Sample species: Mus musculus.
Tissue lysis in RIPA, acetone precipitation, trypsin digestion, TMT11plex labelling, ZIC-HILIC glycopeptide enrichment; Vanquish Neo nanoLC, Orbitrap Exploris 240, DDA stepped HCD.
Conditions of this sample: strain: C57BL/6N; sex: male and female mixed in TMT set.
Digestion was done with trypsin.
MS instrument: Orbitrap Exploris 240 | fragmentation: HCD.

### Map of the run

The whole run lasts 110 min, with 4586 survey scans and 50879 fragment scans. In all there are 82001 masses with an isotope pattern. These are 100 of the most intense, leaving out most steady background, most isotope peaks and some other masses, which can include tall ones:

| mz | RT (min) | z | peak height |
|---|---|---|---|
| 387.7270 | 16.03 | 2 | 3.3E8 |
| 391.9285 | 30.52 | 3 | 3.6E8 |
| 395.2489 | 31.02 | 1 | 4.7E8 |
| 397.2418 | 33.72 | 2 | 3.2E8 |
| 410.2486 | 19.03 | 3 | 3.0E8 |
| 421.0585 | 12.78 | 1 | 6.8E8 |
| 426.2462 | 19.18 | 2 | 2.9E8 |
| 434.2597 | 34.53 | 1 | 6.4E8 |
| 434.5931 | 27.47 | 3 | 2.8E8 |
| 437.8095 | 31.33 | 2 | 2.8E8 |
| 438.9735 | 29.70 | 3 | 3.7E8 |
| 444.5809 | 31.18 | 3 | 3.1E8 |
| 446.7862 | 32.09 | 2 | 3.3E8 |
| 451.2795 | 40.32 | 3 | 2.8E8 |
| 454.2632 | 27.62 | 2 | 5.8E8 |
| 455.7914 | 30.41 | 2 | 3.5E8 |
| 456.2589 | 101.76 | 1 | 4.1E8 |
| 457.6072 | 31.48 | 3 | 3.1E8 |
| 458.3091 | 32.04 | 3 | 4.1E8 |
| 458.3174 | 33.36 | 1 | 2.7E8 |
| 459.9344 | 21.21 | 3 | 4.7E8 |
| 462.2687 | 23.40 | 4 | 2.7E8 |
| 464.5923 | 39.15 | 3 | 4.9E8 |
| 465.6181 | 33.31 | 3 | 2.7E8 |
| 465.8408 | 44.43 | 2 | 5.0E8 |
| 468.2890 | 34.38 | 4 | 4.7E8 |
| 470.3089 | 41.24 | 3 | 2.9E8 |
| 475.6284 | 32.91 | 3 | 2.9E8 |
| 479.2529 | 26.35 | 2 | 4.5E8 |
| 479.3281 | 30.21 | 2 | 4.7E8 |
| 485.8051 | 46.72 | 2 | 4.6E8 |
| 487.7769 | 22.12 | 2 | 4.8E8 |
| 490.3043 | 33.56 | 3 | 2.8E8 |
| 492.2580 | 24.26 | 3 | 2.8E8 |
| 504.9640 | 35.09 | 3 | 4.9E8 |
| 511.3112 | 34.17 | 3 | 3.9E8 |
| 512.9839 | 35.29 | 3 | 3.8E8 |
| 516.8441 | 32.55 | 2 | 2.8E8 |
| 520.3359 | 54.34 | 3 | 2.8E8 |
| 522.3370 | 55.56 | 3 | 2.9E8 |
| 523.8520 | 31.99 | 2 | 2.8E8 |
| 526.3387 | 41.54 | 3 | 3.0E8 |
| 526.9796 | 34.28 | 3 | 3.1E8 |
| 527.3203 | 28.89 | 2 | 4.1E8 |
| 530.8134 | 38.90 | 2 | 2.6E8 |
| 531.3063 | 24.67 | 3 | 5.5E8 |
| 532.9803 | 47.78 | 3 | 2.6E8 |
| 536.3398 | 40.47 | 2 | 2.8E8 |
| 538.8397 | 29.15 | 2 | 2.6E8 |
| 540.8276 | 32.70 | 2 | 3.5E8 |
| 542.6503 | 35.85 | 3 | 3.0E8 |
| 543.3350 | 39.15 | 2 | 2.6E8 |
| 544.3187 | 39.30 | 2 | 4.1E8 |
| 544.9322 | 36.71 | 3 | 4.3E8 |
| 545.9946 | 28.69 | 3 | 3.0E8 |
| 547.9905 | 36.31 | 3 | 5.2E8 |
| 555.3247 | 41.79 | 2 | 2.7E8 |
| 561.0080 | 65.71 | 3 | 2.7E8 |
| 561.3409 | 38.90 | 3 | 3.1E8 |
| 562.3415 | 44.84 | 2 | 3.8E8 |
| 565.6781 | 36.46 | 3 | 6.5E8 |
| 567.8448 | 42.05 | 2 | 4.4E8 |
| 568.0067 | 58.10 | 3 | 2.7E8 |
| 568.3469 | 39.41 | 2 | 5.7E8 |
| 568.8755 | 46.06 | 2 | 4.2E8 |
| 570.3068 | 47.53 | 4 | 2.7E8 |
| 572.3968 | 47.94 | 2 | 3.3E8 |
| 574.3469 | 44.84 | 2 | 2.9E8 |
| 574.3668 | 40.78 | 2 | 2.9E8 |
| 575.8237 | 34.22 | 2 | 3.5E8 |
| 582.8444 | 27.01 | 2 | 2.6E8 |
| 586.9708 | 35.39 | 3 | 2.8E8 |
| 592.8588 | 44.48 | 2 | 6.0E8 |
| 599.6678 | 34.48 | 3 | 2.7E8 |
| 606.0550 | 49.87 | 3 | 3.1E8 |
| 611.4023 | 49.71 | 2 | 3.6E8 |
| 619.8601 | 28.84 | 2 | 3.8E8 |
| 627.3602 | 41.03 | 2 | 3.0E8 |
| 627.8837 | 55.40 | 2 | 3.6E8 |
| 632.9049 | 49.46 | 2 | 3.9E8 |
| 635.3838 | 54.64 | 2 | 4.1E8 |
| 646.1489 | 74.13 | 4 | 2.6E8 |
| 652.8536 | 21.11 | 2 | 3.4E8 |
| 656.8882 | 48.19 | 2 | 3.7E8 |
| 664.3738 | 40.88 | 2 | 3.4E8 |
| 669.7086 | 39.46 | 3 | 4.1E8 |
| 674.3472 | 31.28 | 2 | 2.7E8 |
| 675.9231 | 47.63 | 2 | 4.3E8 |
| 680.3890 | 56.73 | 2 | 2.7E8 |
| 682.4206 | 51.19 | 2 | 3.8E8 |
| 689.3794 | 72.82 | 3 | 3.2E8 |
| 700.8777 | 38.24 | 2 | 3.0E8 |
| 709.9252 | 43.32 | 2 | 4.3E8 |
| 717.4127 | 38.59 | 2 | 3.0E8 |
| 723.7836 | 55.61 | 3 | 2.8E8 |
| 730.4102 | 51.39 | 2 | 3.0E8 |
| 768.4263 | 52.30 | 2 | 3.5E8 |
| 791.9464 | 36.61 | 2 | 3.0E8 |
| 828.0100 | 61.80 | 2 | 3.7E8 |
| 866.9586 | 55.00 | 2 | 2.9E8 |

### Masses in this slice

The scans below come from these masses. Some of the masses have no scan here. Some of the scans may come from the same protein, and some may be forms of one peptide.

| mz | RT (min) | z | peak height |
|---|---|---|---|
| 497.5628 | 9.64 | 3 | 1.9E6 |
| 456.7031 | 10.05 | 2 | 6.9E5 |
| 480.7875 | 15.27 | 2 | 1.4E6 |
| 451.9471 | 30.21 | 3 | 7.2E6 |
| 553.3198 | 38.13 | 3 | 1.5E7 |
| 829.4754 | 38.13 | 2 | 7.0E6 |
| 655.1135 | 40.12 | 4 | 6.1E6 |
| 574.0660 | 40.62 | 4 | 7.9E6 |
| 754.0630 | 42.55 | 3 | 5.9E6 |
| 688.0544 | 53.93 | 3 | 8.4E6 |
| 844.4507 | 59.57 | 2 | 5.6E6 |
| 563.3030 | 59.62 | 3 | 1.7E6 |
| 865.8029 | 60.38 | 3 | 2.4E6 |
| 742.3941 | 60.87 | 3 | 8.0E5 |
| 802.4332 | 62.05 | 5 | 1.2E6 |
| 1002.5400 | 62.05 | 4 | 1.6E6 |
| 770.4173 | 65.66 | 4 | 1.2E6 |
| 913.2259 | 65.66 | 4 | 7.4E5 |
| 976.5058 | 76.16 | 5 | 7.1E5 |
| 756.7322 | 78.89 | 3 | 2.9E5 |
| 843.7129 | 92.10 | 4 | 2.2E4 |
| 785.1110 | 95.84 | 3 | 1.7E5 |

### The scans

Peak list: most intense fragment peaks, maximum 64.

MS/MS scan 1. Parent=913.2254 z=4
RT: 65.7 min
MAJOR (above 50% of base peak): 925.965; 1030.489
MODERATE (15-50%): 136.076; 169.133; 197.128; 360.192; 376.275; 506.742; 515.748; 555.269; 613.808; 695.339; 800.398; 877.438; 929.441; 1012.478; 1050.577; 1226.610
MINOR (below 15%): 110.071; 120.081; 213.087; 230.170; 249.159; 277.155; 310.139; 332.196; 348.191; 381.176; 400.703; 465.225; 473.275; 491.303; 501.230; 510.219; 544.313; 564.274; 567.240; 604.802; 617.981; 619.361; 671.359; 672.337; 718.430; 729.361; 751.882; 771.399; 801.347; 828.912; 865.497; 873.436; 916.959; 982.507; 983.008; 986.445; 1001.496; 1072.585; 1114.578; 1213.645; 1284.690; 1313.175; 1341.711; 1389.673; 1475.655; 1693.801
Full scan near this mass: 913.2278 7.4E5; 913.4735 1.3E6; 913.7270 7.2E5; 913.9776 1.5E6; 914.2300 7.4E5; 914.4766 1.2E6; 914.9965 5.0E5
Best hit: (tmt)-SPEEGAETPVYLALLPPDAEGPHGQFVQDK(tmt)
Assignment confidence: confident
Competing matches: -
Protein: Carbonyl reductase [NADPH] 1 (Cbr1, P48758)
Fragment annotation: y1 (376.275), y2 (491.303), y3 (619.361), y4 (718.430), y5 (865.497), y7 (1050.577), y9 (1284.690), y10 (1341.711), y10 2+ (671.359), y12 2+ (771.399), y13 2+ (828.912), y14 2+ (877.438), y15 2+ (925.965), y16 2+ (982.507), b4 (672.337), b5 (729.361), b6 (800.398), b7 (929.441), b8 (1030.489), b10 (1226.610), b11 (1389.673), y15-H2O 2+ (916.959), b8-H2O (1012.478), int(PV-CO) (169.133), int(PV) (197.128), int(PD) (213.087), int(YL-CO) (249.159), int(YL) (277.155), int(PPD) (310.139), int(YLA) (348.191), int(PVY) (360.192), int(PPDA) (381.176), int(PVYL) (473.275), int(PPDAE) (510.219), int(PVYLA) (544.313), int(PPDAEG) (567.240), imm(H) (110.071), imm(F) (120.081), imm(Y) (136.076), intact tag (230.170), y16 2+ isotope (983.008)

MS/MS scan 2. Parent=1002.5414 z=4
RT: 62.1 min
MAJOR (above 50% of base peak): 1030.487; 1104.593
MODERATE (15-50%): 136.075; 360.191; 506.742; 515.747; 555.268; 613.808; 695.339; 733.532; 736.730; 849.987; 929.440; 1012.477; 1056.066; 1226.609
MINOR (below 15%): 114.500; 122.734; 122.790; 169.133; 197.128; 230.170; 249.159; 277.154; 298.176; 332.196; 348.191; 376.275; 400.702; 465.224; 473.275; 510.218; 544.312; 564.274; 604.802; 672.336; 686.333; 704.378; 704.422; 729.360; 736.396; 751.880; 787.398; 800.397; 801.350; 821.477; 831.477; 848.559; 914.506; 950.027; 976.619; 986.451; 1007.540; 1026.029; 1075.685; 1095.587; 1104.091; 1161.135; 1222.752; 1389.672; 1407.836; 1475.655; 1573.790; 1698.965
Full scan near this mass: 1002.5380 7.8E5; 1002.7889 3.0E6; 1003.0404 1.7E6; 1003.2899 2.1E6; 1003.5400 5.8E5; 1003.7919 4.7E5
Relative to scan 1, the neutral mass is about 357.26 Da heavier. The peaks in common include that scan's b4, b5, b6, b7, b8, b10, b11 and y1. Moved by the same mass: scan 1's y2 to 848.559 (y3 here), y3 to 976.619 (y4 here), y4 to 1075.685 (y5 here), y5 to 1222.752 (y6 here), y7 to 1407.836 (y8 here).
Best hit: (tmt)-SPEEGAETPVYLALLPPDAEGPHGQFVQDK(tmt)K(tmt)
Assignment confidence: confident
Competing matches: -
Protein: Carbonyl reductase [NADPH] 1 (Cbr1, P48758)
Fragment annotation: y1 (376.275), y2 (733.532), y3 (848.559), y4 (976.619), y5 (1075.685), y6 (1222.752), y8 (1407.836), y8 2+ (704.422), y10 2+ (821.477), y11 (1698.965), y11 2+ (849.987), y12 2+ (914.506), y13 2+ (950.027), y14 2+ (1007.540), y15 2+ (1056.066), y15 3+ (704.378), y16 2+ (1104.593), y16 3+ (736.730), y17 2+ (1161.135), b4 (672.336), b5 (729.360), b6 (800.397), b7 (929.440), b8 (1030.487), b10 (1226.609), b11 (1389.672), b13 (1573.790), y16-H2O 2+ (1095.587), b8-H2O (1012.477), int(PV-CO) (169.133), int(PV) (197.128), int(YL-CO) (249.159), int(YL) (277.154), int(TPV) (298.176), int(YLA) (348.191), int(PVY) (360.191), int(PVYL) (473.275), int(PPDAE) (510.218), int(PVYLA) (544.312), imm(Y) (136.075), intact tag (230.170)

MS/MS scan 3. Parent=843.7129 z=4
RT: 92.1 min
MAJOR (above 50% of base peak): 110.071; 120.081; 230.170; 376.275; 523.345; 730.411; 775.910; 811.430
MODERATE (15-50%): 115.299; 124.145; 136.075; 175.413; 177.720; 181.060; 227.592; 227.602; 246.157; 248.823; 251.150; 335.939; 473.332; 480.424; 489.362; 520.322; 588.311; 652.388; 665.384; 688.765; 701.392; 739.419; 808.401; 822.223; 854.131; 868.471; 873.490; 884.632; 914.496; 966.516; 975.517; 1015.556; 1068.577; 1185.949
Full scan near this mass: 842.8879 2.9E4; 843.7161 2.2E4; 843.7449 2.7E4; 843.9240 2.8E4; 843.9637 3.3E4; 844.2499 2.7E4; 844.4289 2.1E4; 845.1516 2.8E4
Best hit: (tmt)-NAPPSFAVAVTHEAISQLLQTDLSEFK(tmt)
Assignment confidence: probable
Competing matches: -
Protein: Protein phosphatase 1F (Ppm1f, Q8CGA0)
Fragment annotation: y1 (376.275), y2 (523.345), y3 (652.388), y4 (739.419), y7 (1068.577), b7 (914.496), b13 2+ (775.910), b14 2+ (811.430), b17 2+ (975.517), b17-H2O 2+ (966.516), imm(H) (110.071), imm(F) (120.081), intact tag (230.170)

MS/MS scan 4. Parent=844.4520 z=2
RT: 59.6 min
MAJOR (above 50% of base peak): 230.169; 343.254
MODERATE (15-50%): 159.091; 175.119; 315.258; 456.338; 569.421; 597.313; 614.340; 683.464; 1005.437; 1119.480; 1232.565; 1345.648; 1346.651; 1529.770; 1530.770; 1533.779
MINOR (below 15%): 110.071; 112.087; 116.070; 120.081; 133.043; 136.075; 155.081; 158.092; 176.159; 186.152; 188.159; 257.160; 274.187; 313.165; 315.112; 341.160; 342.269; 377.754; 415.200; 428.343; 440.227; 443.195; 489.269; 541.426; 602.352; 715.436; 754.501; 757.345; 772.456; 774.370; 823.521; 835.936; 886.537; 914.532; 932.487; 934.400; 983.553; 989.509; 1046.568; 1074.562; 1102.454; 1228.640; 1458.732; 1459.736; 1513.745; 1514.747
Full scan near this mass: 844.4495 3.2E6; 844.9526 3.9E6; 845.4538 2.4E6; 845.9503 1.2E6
Best hit: (tmt)-ILLNAC(cam)C(cam)PGWVR
Assignment confidence: confident
Competing matches: -
Protein: Carbonyl reductase [NADPH] 1 (Cbr1, P48758)
Fragment annotation: y1 (175.119), y2 (274.187), y5 (614.340), y6 (774.370), y7 (934.400), y8 (1005.437), y9 (1119.480), y10 (1232.565), y11 (1345.648), b1 (343.254), b2 (456.338), b3 (569.421), b4 (683.464), b5 (754.501), b6 (914.532), b7 (1074.562), b9 (1228.640), y1-NH3 (158.092), y2-NH3 (257.160), y5-NH3 (597.313), y6-NH3 (757.345), y9-NH3 (1102.454), a1 (315.258), a2 (428.343), a3 (541.426), a6 (886.537), a7 (1046.568), prec-NH3 2+ (835.936), int(PG) (155.081), int(C(cam)PG) (315.112), int(PGW) (341.160), int(PGWV) (440.227), imm(R-NH3) (112.087), imm(C(cam)) (133.043), imm(W) (159.091), intact tag (230.169), y11 isotope (1346.651)

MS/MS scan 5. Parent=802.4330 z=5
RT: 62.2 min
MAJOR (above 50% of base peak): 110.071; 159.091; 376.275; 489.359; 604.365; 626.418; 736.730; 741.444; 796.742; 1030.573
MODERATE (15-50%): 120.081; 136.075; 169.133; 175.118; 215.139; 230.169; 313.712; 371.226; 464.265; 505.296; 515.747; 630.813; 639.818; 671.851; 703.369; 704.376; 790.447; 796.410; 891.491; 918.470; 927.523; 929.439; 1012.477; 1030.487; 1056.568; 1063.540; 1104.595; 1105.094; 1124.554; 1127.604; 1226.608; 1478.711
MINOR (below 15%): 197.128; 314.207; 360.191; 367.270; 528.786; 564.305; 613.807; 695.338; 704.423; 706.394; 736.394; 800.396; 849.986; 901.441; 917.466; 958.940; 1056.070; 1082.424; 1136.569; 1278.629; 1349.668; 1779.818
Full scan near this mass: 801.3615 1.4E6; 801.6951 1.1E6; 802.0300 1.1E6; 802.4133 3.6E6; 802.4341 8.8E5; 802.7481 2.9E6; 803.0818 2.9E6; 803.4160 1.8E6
Best hit: (tmt)-SPEEGAETPVYLALLPPDAEGPHGQFVQDK(tmt)K(tmt) with an M+1 precursor
Assignment confidence: probable
Competing matches: -
Protein: Carbonyl reductase [NADPH] 1 (Cbr1, P48758)
Fragment annotation: y1 (376.275), y2 2+ (367.270), y8 2+ (704.423), y11 2+ (849.986), y15 2+ (1056.070), y15 3+ (704.376), y16 2+ (1104.595), y16 3+ (736.730), b6 (800.396), b7 (929.439), b8 (1030.487), b10 (1226.608), b8-H2O (1012.477), a7 (901.441), int(PVY) (360.191), imm(H) (110.071), imm(F) (120.081), imm(Y) (136.075), intact tag (230.169), y15 2+ isotope (1056.568), y16 2+ isotope (1105.094)

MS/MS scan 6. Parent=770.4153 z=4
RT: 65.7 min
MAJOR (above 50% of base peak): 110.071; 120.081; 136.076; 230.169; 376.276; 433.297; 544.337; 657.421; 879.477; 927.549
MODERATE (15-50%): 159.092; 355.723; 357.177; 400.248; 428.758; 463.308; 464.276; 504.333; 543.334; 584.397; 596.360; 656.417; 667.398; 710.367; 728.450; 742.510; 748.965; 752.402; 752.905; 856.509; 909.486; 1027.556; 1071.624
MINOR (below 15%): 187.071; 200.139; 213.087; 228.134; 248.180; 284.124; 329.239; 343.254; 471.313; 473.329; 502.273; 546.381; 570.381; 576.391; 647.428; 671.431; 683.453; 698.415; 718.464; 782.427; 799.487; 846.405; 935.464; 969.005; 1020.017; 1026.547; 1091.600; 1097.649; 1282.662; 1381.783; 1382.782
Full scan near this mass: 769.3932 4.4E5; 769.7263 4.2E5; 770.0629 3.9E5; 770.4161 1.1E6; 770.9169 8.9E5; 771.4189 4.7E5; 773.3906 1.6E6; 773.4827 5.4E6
Best hit: (tmt)-LGALSGAGALGLASYGAHGAQFPDAYGK(tmt)
Assignment confidence: confident
Competing matches: -
Protein: Transmembrane protein 256 (Tmem256, Q5F285)
Fragment annotation: y1 (376.276), y2 (433.297), y3 (596.360), y4 (667.398), y5 (782.427), y6 (879.477), y7 (1026.547), y10 (1282.662), y11 2+ (710.367), y18 2+ (1020.017), b1 (343.254), b3 (471.313), b4 (584.397), b5 (671.431), b6 (728.450), b7 (799.487), b8 (856.509), b9 (927.549), b11 (1097.649), int(DA) (187.071), int(PD) (213.087), int(PDA) (284.124), imm(H) (110.071), imm(F) (120.081), imm(Y) (136.076), intact tag (230.169)

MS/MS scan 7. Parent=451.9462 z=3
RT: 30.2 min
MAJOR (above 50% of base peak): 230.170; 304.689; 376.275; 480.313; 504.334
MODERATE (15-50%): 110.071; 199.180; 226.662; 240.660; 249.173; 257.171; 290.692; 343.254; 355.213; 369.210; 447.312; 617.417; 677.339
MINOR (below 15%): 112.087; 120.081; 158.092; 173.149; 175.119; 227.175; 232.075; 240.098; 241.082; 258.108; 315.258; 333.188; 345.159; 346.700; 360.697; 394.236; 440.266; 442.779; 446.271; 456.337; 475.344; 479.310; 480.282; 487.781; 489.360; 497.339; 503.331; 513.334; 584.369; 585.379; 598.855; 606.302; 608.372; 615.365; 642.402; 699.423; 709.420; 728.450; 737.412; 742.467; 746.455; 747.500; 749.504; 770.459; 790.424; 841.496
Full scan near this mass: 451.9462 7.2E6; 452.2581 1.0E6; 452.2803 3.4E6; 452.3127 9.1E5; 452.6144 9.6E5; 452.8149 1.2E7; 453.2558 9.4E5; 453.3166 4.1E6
Best hit: (tmt)-IIEGGAAHK(tmt)
Assignment confidence: probable
Competing matches: -
Protein: Disks large homolog 1 (Dlg1, Q811D0) (or a close relative)
Fragment annotation: y1 (376.275), y2 (513.334), y2 2+ (257.171), y3 (584.369), b1 (343.254), b2 (456.337), b3 (585.379), b4 (642.402), b5 (699.423), b6 (770.459), b7 (841.496), a1 (315.258), a6 (742.467), prec-NH3 3+ (446.271), imm(H) (110.071), intact tag (230.170)
Probable second peptide in the scan: (tmt)-LHQELGAK(tmt) (3+), giving y2 (447.312), b2 (480.313), y3 (504.334), b3 (608.372), y4 (617.417), b4 (737.412), y5 (746.455)

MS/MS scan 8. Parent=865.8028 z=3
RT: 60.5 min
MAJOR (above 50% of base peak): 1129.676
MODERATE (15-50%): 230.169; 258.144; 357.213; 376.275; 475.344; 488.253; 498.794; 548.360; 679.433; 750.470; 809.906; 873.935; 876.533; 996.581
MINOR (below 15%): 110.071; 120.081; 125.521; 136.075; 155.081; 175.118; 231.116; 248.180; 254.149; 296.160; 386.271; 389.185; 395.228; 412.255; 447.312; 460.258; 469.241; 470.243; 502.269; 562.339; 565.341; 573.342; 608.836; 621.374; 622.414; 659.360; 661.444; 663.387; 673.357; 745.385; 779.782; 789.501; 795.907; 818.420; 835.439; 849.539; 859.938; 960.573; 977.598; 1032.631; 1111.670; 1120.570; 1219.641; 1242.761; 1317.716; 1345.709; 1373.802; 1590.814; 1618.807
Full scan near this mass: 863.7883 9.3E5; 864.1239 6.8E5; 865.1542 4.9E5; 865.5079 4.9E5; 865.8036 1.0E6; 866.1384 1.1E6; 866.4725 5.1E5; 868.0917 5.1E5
Best hit: (tmt)-RPWLVDYGESGEQVAGFVK(tmt)
Assignment confidence: confident
Competing matches: -
Protein: Lysosomal protective protein (Ctsa, P16675)
Fragment annotation: y1 (376.275), y2 (475.344), y3 (622.414), y4 (679.433), y5 (750.470), y6 (849.539), y7 (977.598), b1 (386.271), b6 (996.581), b6 2+ (498.794), b8 2+ (608.836), b9 (1345.709), b9 2+ (673.357), b11 2+ (745.385), b12 (1618.807), b12 2+ (809.906), b13 2+ (873.935), y7-NH3 (960.573), a9 (1317.716), a12 (1590.814), imm(F) (120.081), imm(Y) (136.075), intact tag (230.169)

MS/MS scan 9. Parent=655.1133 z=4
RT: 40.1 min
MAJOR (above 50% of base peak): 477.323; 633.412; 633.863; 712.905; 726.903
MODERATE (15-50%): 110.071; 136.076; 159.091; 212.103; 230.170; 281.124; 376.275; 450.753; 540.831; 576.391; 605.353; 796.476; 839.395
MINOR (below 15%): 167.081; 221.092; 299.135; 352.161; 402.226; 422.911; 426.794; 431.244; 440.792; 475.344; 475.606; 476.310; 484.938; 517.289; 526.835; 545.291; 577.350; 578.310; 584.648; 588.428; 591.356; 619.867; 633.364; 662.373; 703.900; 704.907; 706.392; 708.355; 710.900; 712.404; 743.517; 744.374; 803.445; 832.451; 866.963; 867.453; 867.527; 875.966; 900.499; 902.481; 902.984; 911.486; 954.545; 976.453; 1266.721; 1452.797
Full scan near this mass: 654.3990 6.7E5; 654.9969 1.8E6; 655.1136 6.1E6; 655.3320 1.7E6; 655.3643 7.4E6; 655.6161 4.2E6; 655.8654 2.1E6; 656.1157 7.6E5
Best hit: (tmt)-K(tmt)GVHAEEGWPNSAYGVTK(tmt)
Assignment confidence: confident
Competing matches: -
Protein: Carbonyl reductase [NADPH] 1 (Cbr1, P48758)
Fragment annotation: y1 (376.275), y2 (477.323), y3 (576.391), y4 (633.412), y5 (796.476), y7 (954.545), b3 (743.517), b4 2+ (440.792), b5 2+ (476.310), b6 2+ (540.831), b7 2+ (605.353), b8 (1266.721), b8 2+ (633.863), b8 3+ (422.911), b9 (1452.797), b9 2+ (726.903), b9 3+ (484.938), b10 3+ (517.289), b11 2+ (832.451), b12 2+ (875.966), b13 2+ (911.486), b12-H2O 2+ (866.963), b12-NH3 2+ (867.453), b13-H2O 2+ (902.481), int(PN) (212.103), int(YG) (221.092), int(PNS-H2O) (281.124), int(PNS) (299.135), imm(H) (110.071), imm(Y) (136.076), imm(W) (159.091), intact tag (230.170), b13-H2O 2+ isotope (902.984)

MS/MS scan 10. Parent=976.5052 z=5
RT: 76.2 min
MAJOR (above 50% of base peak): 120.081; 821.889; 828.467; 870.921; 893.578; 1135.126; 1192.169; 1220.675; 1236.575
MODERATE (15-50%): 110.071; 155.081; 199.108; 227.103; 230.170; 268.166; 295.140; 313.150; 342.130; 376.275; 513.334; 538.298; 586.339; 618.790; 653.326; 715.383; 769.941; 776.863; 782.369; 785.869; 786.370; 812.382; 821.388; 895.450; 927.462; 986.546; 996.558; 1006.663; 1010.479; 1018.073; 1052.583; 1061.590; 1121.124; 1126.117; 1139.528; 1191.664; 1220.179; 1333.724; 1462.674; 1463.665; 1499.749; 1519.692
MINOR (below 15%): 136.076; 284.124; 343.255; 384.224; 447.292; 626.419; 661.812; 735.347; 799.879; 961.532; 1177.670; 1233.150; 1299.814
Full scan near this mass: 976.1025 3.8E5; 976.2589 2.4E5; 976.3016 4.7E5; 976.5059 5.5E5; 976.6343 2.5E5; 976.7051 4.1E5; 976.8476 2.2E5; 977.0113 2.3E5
Best hit: (tmt)-AYFQQHGC(cam)TFTAVIPTNVFGPYDNFNIEDGHVLPGLIHK(tmt) with an M+3 precursor
Assignment confidence: probable
Competing matches: -
Protein: GDP-L-fucose synthase (Gfus, P23591)
Fragment annotation: y1 (376.275), y2 (513.334), y3 (626.419), y6 (893.578), y6 2+ (447.292), y7 (1006.663), y10 (1299.814), b9 2+ (661.812), b10 2+ (735.347), b11 2+ (785.869), b12 2+ (821.388), b13 2+ (870.921), b14 2+ (927.462), b11-H2O 2+ (776.863), b12-H2O 2+ (812.382), int(LPG) (268.166), int(PTN-H2O) (295.140), int(PTN) (313.150), imm(H) (110.071), imm(F) (120.081), imm(Y) (136.076), intact tag (230.170), b11 2+ isotope (786.370), b12 2+ isotope (821.889)

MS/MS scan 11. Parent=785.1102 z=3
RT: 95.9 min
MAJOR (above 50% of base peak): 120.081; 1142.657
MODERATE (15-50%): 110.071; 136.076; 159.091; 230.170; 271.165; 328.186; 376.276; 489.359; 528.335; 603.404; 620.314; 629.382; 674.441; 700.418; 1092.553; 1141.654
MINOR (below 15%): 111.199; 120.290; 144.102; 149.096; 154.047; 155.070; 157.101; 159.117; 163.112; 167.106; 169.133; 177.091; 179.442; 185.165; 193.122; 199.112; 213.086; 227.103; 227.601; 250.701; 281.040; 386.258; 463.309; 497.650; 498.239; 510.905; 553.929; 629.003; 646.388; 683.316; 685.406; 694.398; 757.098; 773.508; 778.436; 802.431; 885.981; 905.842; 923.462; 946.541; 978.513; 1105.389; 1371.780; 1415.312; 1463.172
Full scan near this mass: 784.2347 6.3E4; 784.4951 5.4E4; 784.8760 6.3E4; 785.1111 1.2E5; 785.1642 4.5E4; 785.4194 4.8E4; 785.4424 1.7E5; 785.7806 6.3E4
Best hit: (tmt)-NLATAYDNFVELVANLK(tmt)
Assignment confidence: confident
Competing matches: -
Protein: Programmed cell death 6-interacting protein (Pdcd6ip, Q9WU78)
Fragment annotation: y1 (376.276), y2 (489.359), y3 (603.404), y4 (674.441), y5 (773.508), b3 (528.335), b4 (629.382), b5 (700.418), b7 (978.513), b8 (1092.553), imm(F) (120.081), imm(Y) (136.076), intact tag (230.170)

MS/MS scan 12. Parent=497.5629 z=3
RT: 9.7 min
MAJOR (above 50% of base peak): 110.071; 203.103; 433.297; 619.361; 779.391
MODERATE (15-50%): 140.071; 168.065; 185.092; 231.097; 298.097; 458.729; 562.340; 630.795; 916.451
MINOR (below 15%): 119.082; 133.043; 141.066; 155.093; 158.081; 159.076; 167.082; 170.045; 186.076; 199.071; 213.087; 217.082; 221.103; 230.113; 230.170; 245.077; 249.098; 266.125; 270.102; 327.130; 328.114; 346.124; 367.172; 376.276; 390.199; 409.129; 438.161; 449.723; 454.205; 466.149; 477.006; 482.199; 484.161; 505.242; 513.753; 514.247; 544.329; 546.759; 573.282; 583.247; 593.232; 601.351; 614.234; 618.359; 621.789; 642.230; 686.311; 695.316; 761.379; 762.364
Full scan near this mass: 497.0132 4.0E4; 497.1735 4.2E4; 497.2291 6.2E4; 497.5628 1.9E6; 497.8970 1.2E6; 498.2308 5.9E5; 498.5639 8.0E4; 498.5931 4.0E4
Best hit: TEDTQHC(cam)GEGK(tmt)
Assignment confidence: confident
Competing matches: -
Protein: Sodium-coupled neutral amino acid transporter 3 (Slc38a3, Q9DCP2)
Fragment annotation: y1 (376.276), y2 (433.297), y3 (562.340), y4 (619.361), y5 (779.391), y5 2+ (390.199), y6 (916.451), y6 2+ (458.729), y8 2+ (573.282), y9 2+ (630.795), y10 2+ (695.316), b2 (231.097), b3 (346.124), y3-H2O (544.329), y4-H2O (601.351), y5-H2O (761.379), y5-NH3 (762.364), y6-H2O 2+ (449.723), y7-H2O 2+ (513.753), y7-NH3 2+ (514.247), y9-H2O 2+ (621.789), y10-H2O 2+ (686.311), b2-H2O (213.087), b3-H2O (328.114), a2 (203.103), int(DT-H2O) (199.071), int(DT) (217.082), int(TQ) (230.113), int(ED) (245.077), int(QH) (266.125), int(HC(cam)-CO) (270.102), int(HC(cam)) (298.097), int(TQH) (367.172), int(DTQH) (482.199), int(HC(cam)GE) (484.161), imm(H) (110.071), imm(C(cam)) (133.043), intact tag (230.170)

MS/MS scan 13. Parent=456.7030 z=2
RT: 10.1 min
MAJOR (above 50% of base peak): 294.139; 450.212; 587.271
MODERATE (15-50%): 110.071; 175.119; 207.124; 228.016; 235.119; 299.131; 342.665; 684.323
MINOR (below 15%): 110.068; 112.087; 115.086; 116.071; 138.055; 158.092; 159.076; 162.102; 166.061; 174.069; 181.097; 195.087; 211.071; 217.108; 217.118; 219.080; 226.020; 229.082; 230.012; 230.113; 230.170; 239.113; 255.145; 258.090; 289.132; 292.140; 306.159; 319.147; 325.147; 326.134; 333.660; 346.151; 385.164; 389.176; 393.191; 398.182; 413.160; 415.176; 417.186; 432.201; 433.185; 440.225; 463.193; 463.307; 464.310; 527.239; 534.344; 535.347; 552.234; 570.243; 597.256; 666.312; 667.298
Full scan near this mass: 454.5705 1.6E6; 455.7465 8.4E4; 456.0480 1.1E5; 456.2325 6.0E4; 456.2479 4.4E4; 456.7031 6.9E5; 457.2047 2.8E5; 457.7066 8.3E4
Best hit: (ac)-GEPHGSMR
Assignment confidence: confident
Competing matches: -
Protein: GDP-L-fucose synthase (Gfus, P23591)
Fragment annotation: y1 (175.119), y2 (306.159), y3 (393.191), y4 (450.212), y5 (587.271), y5 2+ (294.139), y6 (684.323), y6 2+ (342.665), b2 (229.082), b3 (326.134), b4 (463.193), y1-NH3 (158.092), y2-NH3 (289.132), y4-H2O (432.201), y4-NH3 (433.185), y5-NH3 (570.243), y6-H2O (666.312), y6-NH3 (667.298), y6-H2O 2+ (333.660), y7-H2O 2+ (398.182), b2-H2O (211.071), int(HG) (195.087), int(PH-CO) (207.124), int(SM) (219.080), int(PH) (235.119), int(PHG) (292.140), int(HGSM) (413.160), imm(H) (110.071), imm(R-NH3) (112.087)

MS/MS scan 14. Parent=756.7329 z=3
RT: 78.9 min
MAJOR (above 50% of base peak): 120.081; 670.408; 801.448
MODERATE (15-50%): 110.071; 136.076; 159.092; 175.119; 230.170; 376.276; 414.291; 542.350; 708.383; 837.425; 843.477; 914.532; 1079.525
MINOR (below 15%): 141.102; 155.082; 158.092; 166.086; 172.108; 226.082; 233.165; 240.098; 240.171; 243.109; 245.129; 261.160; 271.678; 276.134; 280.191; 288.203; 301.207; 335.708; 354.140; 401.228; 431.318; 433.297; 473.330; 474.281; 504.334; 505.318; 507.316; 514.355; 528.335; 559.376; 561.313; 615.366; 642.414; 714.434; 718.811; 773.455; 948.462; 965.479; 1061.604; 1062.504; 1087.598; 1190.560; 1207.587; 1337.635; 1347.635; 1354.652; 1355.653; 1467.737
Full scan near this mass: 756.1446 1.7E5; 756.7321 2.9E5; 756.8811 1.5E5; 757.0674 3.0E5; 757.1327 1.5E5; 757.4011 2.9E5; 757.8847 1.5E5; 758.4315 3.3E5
Best hit: (tmt)-AIQQMLFQNQEFSWLR
Assignment confidence: confident
Competing matches: -
Protein: Sodium-coupled neutral amino acid transporter 3 (Slc38a3, Q9DCP2)
Fragment annotation: y1 (175.119), y2 (288.203), y3 (474.281), y4 (561.313), y5 (708.383), y6 (837.425), y7 (965.479), y8 (1079.525), y9 (1207.587), y10 (1354.652), y11 (1467.737), b1 (301.207), b2 (414.291), b3 (542.350), b4 (670.408), b5 (801.448), b6 (914.532), b7 (1061.604), y1-NH3 (158.092), y7-NH3 (948.462), y8-NH3 (1062.504), y9-NH3 (1190.560), y10-NH3 (1337.635), a3 (514.355), a4 (642.414), a5 (773.455), int(LF-CO) (233.165), int(QN) (243.109), int(LF) (261.160), int(FQ) (276.134), imm(F) (120.081), imm(W) (159.092), intact tag (230.170), y10 isotope (1355.653)

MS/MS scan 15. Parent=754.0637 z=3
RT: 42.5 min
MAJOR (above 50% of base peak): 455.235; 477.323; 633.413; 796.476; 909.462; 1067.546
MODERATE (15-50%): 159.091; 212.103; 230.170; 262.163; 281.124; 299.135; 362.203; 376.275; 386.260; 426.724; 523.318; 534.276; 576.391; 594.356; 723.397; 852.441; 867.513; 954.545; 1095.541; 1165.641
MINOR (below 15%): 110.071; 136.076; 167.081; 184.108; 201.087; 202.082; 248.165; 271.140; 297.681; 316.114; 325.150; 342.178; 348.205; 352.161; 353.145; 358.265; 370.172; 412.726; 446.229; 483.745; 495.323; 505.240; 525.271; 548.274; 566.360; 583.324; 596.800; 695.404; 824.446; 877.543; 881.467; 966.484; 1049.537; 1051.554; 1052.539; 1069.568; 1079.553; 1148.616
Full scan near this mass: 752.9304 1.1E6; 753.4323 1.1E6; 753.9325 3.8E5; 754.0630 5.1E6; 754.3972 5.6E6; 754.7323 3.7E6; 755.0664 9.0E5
Against scan 9, this peptide measures about 357.25 Da lighter. The peaks in common include scan 9's y1, y2, y3, y4, y5 and y7. Moved by the same mass, divided by the ion's charge: scan 9's b3 to 386.260 (b2 here), b4 2+ to 262.163 (b3 2+ here), b5 2+ to 297.681 (b4 2+ here), b6 2+ to 362.203 (b5 2+ here), b7 2+ to 426.724 (b6 2+ here).
Best hit: (tmt)-GVHAEEGWPNSAYGVTK(tmt)
Assignment confidence: confident
Competing matches: -
Protein: Carbonyl reductase [NADPH] 1 (Cbr1, P48758)
Fragment annotation: y1 (376.275), y2 (477.323), y3 (576.391), y4 (633.413), y5 (796.476), y6 (867.513), y7 (954.545), y9 (1165.641), y9 2+ (583.324), b2 (386.260), b3 (523.318), b3 2+ (262.163), b4 (594.356), b4 2+ (297.681), b5 (723.397), b5 2+ (362.203), b6 (852.441), b6 2+ (426.724), b7 (909.462), b7 2+ (455.235), b8 (1095.541), b8 2+ (548.274), b9 2+ (596.800), y8-NH3 (1051.554), y9-NH3 (1148.616), b7-H2O 2+ (446.229), a2 (358.265), a3 (495.323), a4 (566.360), a5 (695.404), a6 (824.446), a7 (881.467), a8 (1067.546), int(PN-CO) (184.108), int(AE) (201.087), int(NS) (202.082), int(PN) (212.103), int(PNS-H2O) (281.124), int(PNS) (299.135), int(EEG) (316.114), int(PNSA) (370.172), imm(H) (110.071), imm(Y) (136.076), imm(W) (159.091), intact tag (230.170)

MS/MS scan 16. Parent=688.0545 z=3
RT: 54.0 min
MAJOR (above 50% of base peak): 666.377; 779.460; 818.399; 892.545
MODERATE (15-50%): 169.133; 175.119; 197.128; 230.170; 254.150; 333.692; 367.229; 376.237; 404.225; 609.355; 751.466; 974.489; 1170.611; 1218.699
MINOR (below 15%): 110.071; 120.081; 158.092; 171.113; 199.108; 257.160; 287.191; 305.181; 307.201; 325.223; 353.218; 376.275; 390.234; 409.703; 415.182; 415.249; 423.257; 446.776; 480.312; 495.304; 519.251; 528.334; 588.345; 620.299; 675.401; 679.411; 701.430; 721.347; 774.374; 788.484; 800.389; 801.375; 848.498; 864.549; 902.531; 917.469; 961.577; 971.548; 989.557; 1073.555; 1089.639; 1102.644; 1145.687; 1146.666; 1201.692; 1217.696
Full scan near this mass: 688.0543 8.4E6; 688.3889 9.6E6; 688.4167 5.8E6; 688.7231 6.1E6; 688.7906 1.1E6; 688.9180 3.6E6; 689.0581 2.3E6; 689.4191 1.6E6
Best hit: (tmt)-HLEGLLPVGVPTTDTQR
Assignment confidence: confident
Competing matches: -
Protein: Sodium-coupled neutral amino acid transporter 3 (Slc38a3, Q9DCP2)
Fragment annotation: y1 (175.119), y3 (404.225), y4 (519.251), y5 (620.299), y6 (721.347), y7 (818.399), y7 2+ (409.703), y8 (917.469), y9 (974.489), y10 (1073.555), y11 (1170.611), b1 (367.229), b2 (480.312), b3 (609.355), b3 2+ (305.181), b4 (666.377), b4 2+ (333.692), b5 (779.460), b5 2+ (390.234), b6 (892.545), b6 2+ (446.776), b7 2+ (495.304), b9 (1145.687), y1-NH3 (158.092), y7-H2O (800.389), y7-NH3 (801.375), a5 (751.466), a6 (864.549), int(PV-CO) (169.133), int(GL) (171.113), int(PV) (197.128), int(PT) (199.108), int(PVG) (254.150), int(PVGV) (353.218), int(PTTD) (415.182), imm(H) (110.071), intact tag (230.170)

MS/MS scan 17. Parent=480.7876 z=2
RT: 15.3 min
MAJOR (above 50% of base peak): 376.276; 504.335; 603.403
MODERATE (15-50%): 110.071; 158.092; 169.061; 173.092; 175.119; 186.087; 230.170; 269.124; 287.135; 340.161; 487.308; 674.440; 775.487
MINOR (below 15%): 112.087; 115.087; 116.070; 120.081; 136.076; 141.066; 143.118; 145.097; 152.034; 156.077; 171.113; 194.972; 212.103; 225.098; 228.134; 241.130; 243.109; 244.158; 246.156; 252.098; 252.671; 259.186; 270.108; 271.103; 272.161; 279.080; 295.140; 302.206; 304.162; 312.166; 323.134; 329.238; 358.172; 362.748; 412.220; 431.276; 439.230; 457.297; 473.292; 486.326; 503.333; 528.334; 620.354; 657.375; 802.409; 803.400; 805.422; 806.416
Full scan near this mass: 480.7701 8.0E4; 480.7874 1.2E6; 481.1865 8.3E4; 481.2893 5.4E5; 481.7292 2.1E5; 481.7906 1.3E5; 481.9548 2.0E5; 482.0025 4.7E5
Best hit: GQTAVQK(tmt)
Assignment confidence: confident
Competing matches: -
Protein: Carbonyl reductase [NADPH] 1 (Cbr1, P48758)
Fragment annotation: y1 (376.276), y2 (504.335), y3 (603.403), y4 (674.440), y5 (775.487), b2 (186.087), b3 (287.135), b4 (358.172), y2-H2O (486.326), y2-NH3 (487.308), b2-NH3 (169.061), b3-H2O (269.124), b3-NH3 (270.108), b4-H2O (340.161), b5-H2O (439.230), a2 (158.092), int(AV-CO) (143.118), int(TA-CO) (145.097), int(AV) (171.113), int(TA) (173.092), int(VQ) (228.134), int(TAV) (272.161), intact tag (230.170)

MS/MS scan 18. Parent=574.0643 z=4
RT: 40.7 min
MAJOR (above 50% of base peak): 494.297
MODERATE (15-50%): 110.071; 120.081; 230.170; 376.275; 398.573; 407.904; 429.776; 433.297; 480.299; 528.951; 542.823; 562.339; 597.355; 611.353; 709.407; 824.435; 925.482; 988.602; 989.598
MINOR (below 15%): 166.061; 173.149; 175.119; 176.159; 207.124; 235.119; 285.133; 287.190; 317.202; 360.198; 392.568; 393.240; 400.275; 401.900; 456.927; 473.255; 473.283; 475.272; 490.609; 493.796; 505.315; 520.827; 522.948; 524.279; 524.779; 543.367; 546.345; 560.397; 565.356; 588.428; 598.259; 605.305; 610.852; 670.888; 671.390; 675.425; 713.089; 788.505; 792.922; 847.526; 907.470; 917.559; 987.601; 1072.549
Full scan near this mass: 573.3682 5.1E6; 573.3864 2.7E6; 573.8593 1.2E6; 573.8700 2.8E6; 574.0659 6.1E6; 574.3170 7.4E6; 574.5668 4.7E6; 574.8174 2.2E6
Best hit: (tmt)-SPSK(tmt)EPHFTDFEGK(tmt)
Assignment confidence: confident
Competing matches: -
Protein: Sodium-coupled neutral amino acid transporter 3 (Slc38a3, Q9DCP2)
Fragment annotation: y1 (376.275), y2 (433.297), y3 (562.339), y4 (709.407), y5 (824.435), y6 (925.482), y7 (1072.549), y8 2+ (605.305), b1 (317.202), b4 2+ (429.776), b5 2+ (494.297), b6 2+ (542.823), b7 2+ (611.353), b7 3+ (407.904), b8 3+ (456.927), b9 3+ (490.609), b10 2+ (792.922), b10 3+ (528.951), y6-H2O (907.470), int(PH-CO) (207.124), int(PH) (235.119), int(HF) (285.133), int(PHFTD) (598.259), int(PSK(tmt)E) (671.390), imm(H) (110.071), imm(F) (120.081), intact tag (230.170)

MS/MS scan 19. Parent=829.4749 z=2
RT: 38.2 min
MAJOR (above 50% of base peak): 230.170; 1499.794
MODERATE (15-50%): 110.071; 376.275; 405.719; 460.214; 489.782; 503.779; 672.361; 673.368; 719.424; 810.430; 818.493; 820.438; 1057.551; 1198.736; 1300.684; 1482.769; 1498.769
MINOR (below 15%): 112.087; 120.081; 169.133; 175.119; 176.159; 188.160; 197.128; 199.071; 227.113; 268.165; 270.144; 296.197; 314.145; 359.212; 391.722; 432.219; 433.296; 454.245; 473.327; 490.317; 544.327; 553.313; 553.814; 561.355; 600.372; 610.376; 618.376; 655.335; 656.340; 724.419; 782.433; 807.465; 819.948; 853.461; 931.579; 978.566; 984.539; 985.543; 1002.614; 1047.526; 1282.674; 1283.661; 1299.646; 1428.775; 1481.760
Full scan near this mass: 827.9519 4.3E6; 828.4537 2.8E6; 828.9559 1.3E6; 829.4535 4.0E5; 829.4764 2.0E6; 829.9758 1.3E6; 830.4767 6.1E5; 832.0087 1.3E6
Best hit: (ac)-SSSRPVALVTGANK(tmt)
Assignment confidence: confident
Competing matches: -
Protein: Carbonyl reductase [NADPH] 1 (Cbr1, P48758)
Fragment annotation: y1 (376.275), y2 (490.317), y3 (561.355), y4 (618.376), y5 (719.424), y6 (818.493), y7 (931.579), y8 (1002.614), y10 (1198.736), b4 (460.214), b6 (656.340), b13 (1282.674), y3-NH3 (544.327), b2-H2O (199.071), a4 (432.219), int(PVA) (268.165), imm(R-NH3) (112.087), intact tag (230.170)

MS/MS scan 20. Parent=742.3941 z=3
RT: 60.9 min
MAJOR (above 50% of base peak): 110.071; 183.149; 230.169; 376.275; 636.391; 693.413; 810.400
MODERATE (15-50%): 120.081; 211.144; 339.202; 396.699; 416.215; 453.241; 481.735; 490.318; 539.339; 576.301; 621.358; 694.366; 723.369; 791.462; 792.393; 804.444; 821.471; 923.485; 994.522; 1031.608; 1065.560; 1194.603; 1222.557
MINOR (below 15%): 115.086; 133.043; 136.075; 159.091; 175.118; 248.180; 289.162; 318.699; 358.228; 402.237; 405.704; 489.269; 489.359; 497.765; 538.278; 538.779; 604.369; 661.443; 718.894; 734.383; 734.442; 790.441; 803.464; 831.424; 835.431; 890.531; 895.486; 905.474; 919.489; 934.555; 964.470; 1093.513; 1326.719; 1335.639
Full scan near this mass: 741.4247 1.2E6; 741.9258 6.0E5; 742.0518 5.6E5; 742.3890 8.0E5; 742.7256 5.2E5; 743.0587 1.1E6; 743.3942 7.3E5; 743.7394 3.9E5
Best hit: FRSETITEEELVGLMNK(tmt)
Assignment confidence: confident
Competing matches: -
Protein: Carbonyl reductase [NADPH] 1 (Cbr1, P48758)
Fragment annotation: y1 (376.275), y2 (490.318), y3 (621.358), y4 (734.442), y5 (791.462), y6 (890.531), b6 (734.383), b7 (835.431), b8 (964.470), b9 (1093.513), b10 (1222.557), b11 (1335.639), imm(F) (120.081), intact tag (230.169)

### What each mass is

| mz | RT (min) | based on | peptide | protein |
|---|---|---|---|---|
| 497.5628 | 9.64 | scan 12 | TEDTQHC(cam)GEGK(tmt) | Slc38a3 |
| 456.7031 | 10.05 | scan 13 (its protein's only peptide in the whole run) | (ac)-GEPHGSMR | Gfus (rests on one peptide) |
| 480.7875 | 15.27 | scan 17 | GQTAVQK(tmt) | Cbr1 |
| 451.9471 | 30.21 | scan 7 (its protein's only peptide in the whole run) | (tmt)-IIEGGAAHK(tmt) | Dlg1 (or a close relative) (rests on one peptide) |
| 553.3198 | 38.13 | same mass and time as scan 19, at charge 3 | (ac)-SSSRPVALVTGANK(tmt) | Cbr1 |
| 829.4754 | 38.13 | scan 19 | (ac)-SSSRPVALVTGANK(tmt) | Cbr1 |
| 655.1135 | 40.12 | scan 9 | (tmt)-K(tmt)GVHAEEGWPNSAYGVTK(tmt) | Cbr1 |
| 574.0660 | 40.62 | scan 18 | (tmt)-SPSK(tmt)EPHFTDFEGK(tmt) | Slc38a3 |
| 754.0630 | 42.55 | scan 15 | (tmt)-GVHAEEGWPNSAYGVTK(tmt) | Cbr1 |
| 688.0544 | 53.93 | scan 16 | (tmt)-HLEGLLPVGVPTTDTQR | Slc38a3 |
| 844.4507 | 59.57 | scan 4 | (tmt)-ILLNAC(cam)C(cam)PGWVR | Cbr1 |
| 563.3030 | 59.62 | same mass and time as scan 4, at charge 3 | (tmt)-ILLNAC(cam)C(cam)PGWVR | Cbr1 |
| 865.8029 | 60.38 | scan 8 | (tmt)-RPWLVDYGESGEQVAGFVK(tmt) | Ctsa |
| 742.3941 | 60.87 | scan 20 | FRSETITEEELVGLMNK(tmt) | Cbr1 |
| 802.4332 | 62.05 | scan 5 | (tmt)-SPEEGAETPVYLALLPPDAEGPHGQFVQDK(tmt)K(tmt) with an M+1 precursor | Cbr1 |
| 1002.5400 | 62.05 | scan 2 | (tmt)-SPEEGAETPVYLALLPPDAEGPHGQFVQDK(tmt)K(tmt) | Cbr1 |
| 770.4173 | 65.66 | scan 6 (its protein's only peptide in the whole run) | (tmt)-LGALSGAGALGLASYGAHGAQFPDAYGK(tmt) | Tmem256 (rests on one peptide) |
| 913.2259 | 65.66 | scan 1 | (tmt)-SPEEGAETPVYLALLPPDAEGPHGQFVQDK(tmt) | Cbr1 |
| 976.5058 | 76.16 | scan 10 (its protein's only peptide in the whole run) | (tmt)-AYFQQHGC(cam)TFTAVIPTNVFGPYDNFNIEDGHVLPGLIHK(tmt) with an M+3 precursor | Gfus (rests on one peptide) |
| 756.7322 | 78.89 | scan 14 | (tmt)-AIQQMLFQNQEFSWLR | Slc38a3 |
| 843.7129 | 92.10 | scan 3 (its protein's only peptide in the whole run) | (tmt)-NAPPSFAVAVTHEAISQLLQTDLSEFK(tmt) | Ppm1f (rests on one peptide) |
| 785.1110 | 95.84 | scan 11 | (tmt)-NLATAYDNFVELVANLK(tmt) | Pdcd6ip |

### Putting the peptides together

- Scans 1, 2, 4, 5, 9, 15, 17, 19 and 20: 8 peptides of Carbonyl reductase [NADPH] 1 (Cbr1, P48758). These scans cover residues 2-15, 43-49, 158-174, 181-198, 221-232 and 243-273 of its 277 residues.
- Scans 10 and 13: 2 peptides of GDP-L-fucose synthase (Gfus, P23591). These scans cover residues 2-9 and 156-194 of its 321 residues.
- Scans 12, 14, 16 and 18: 4 peptides of Sodium-coupled neutral amino acid transporter 3 (Slc38a3, Q9DCP2). These scans cover residues 18-45, 51-64 and 392-407 of its 505 residues.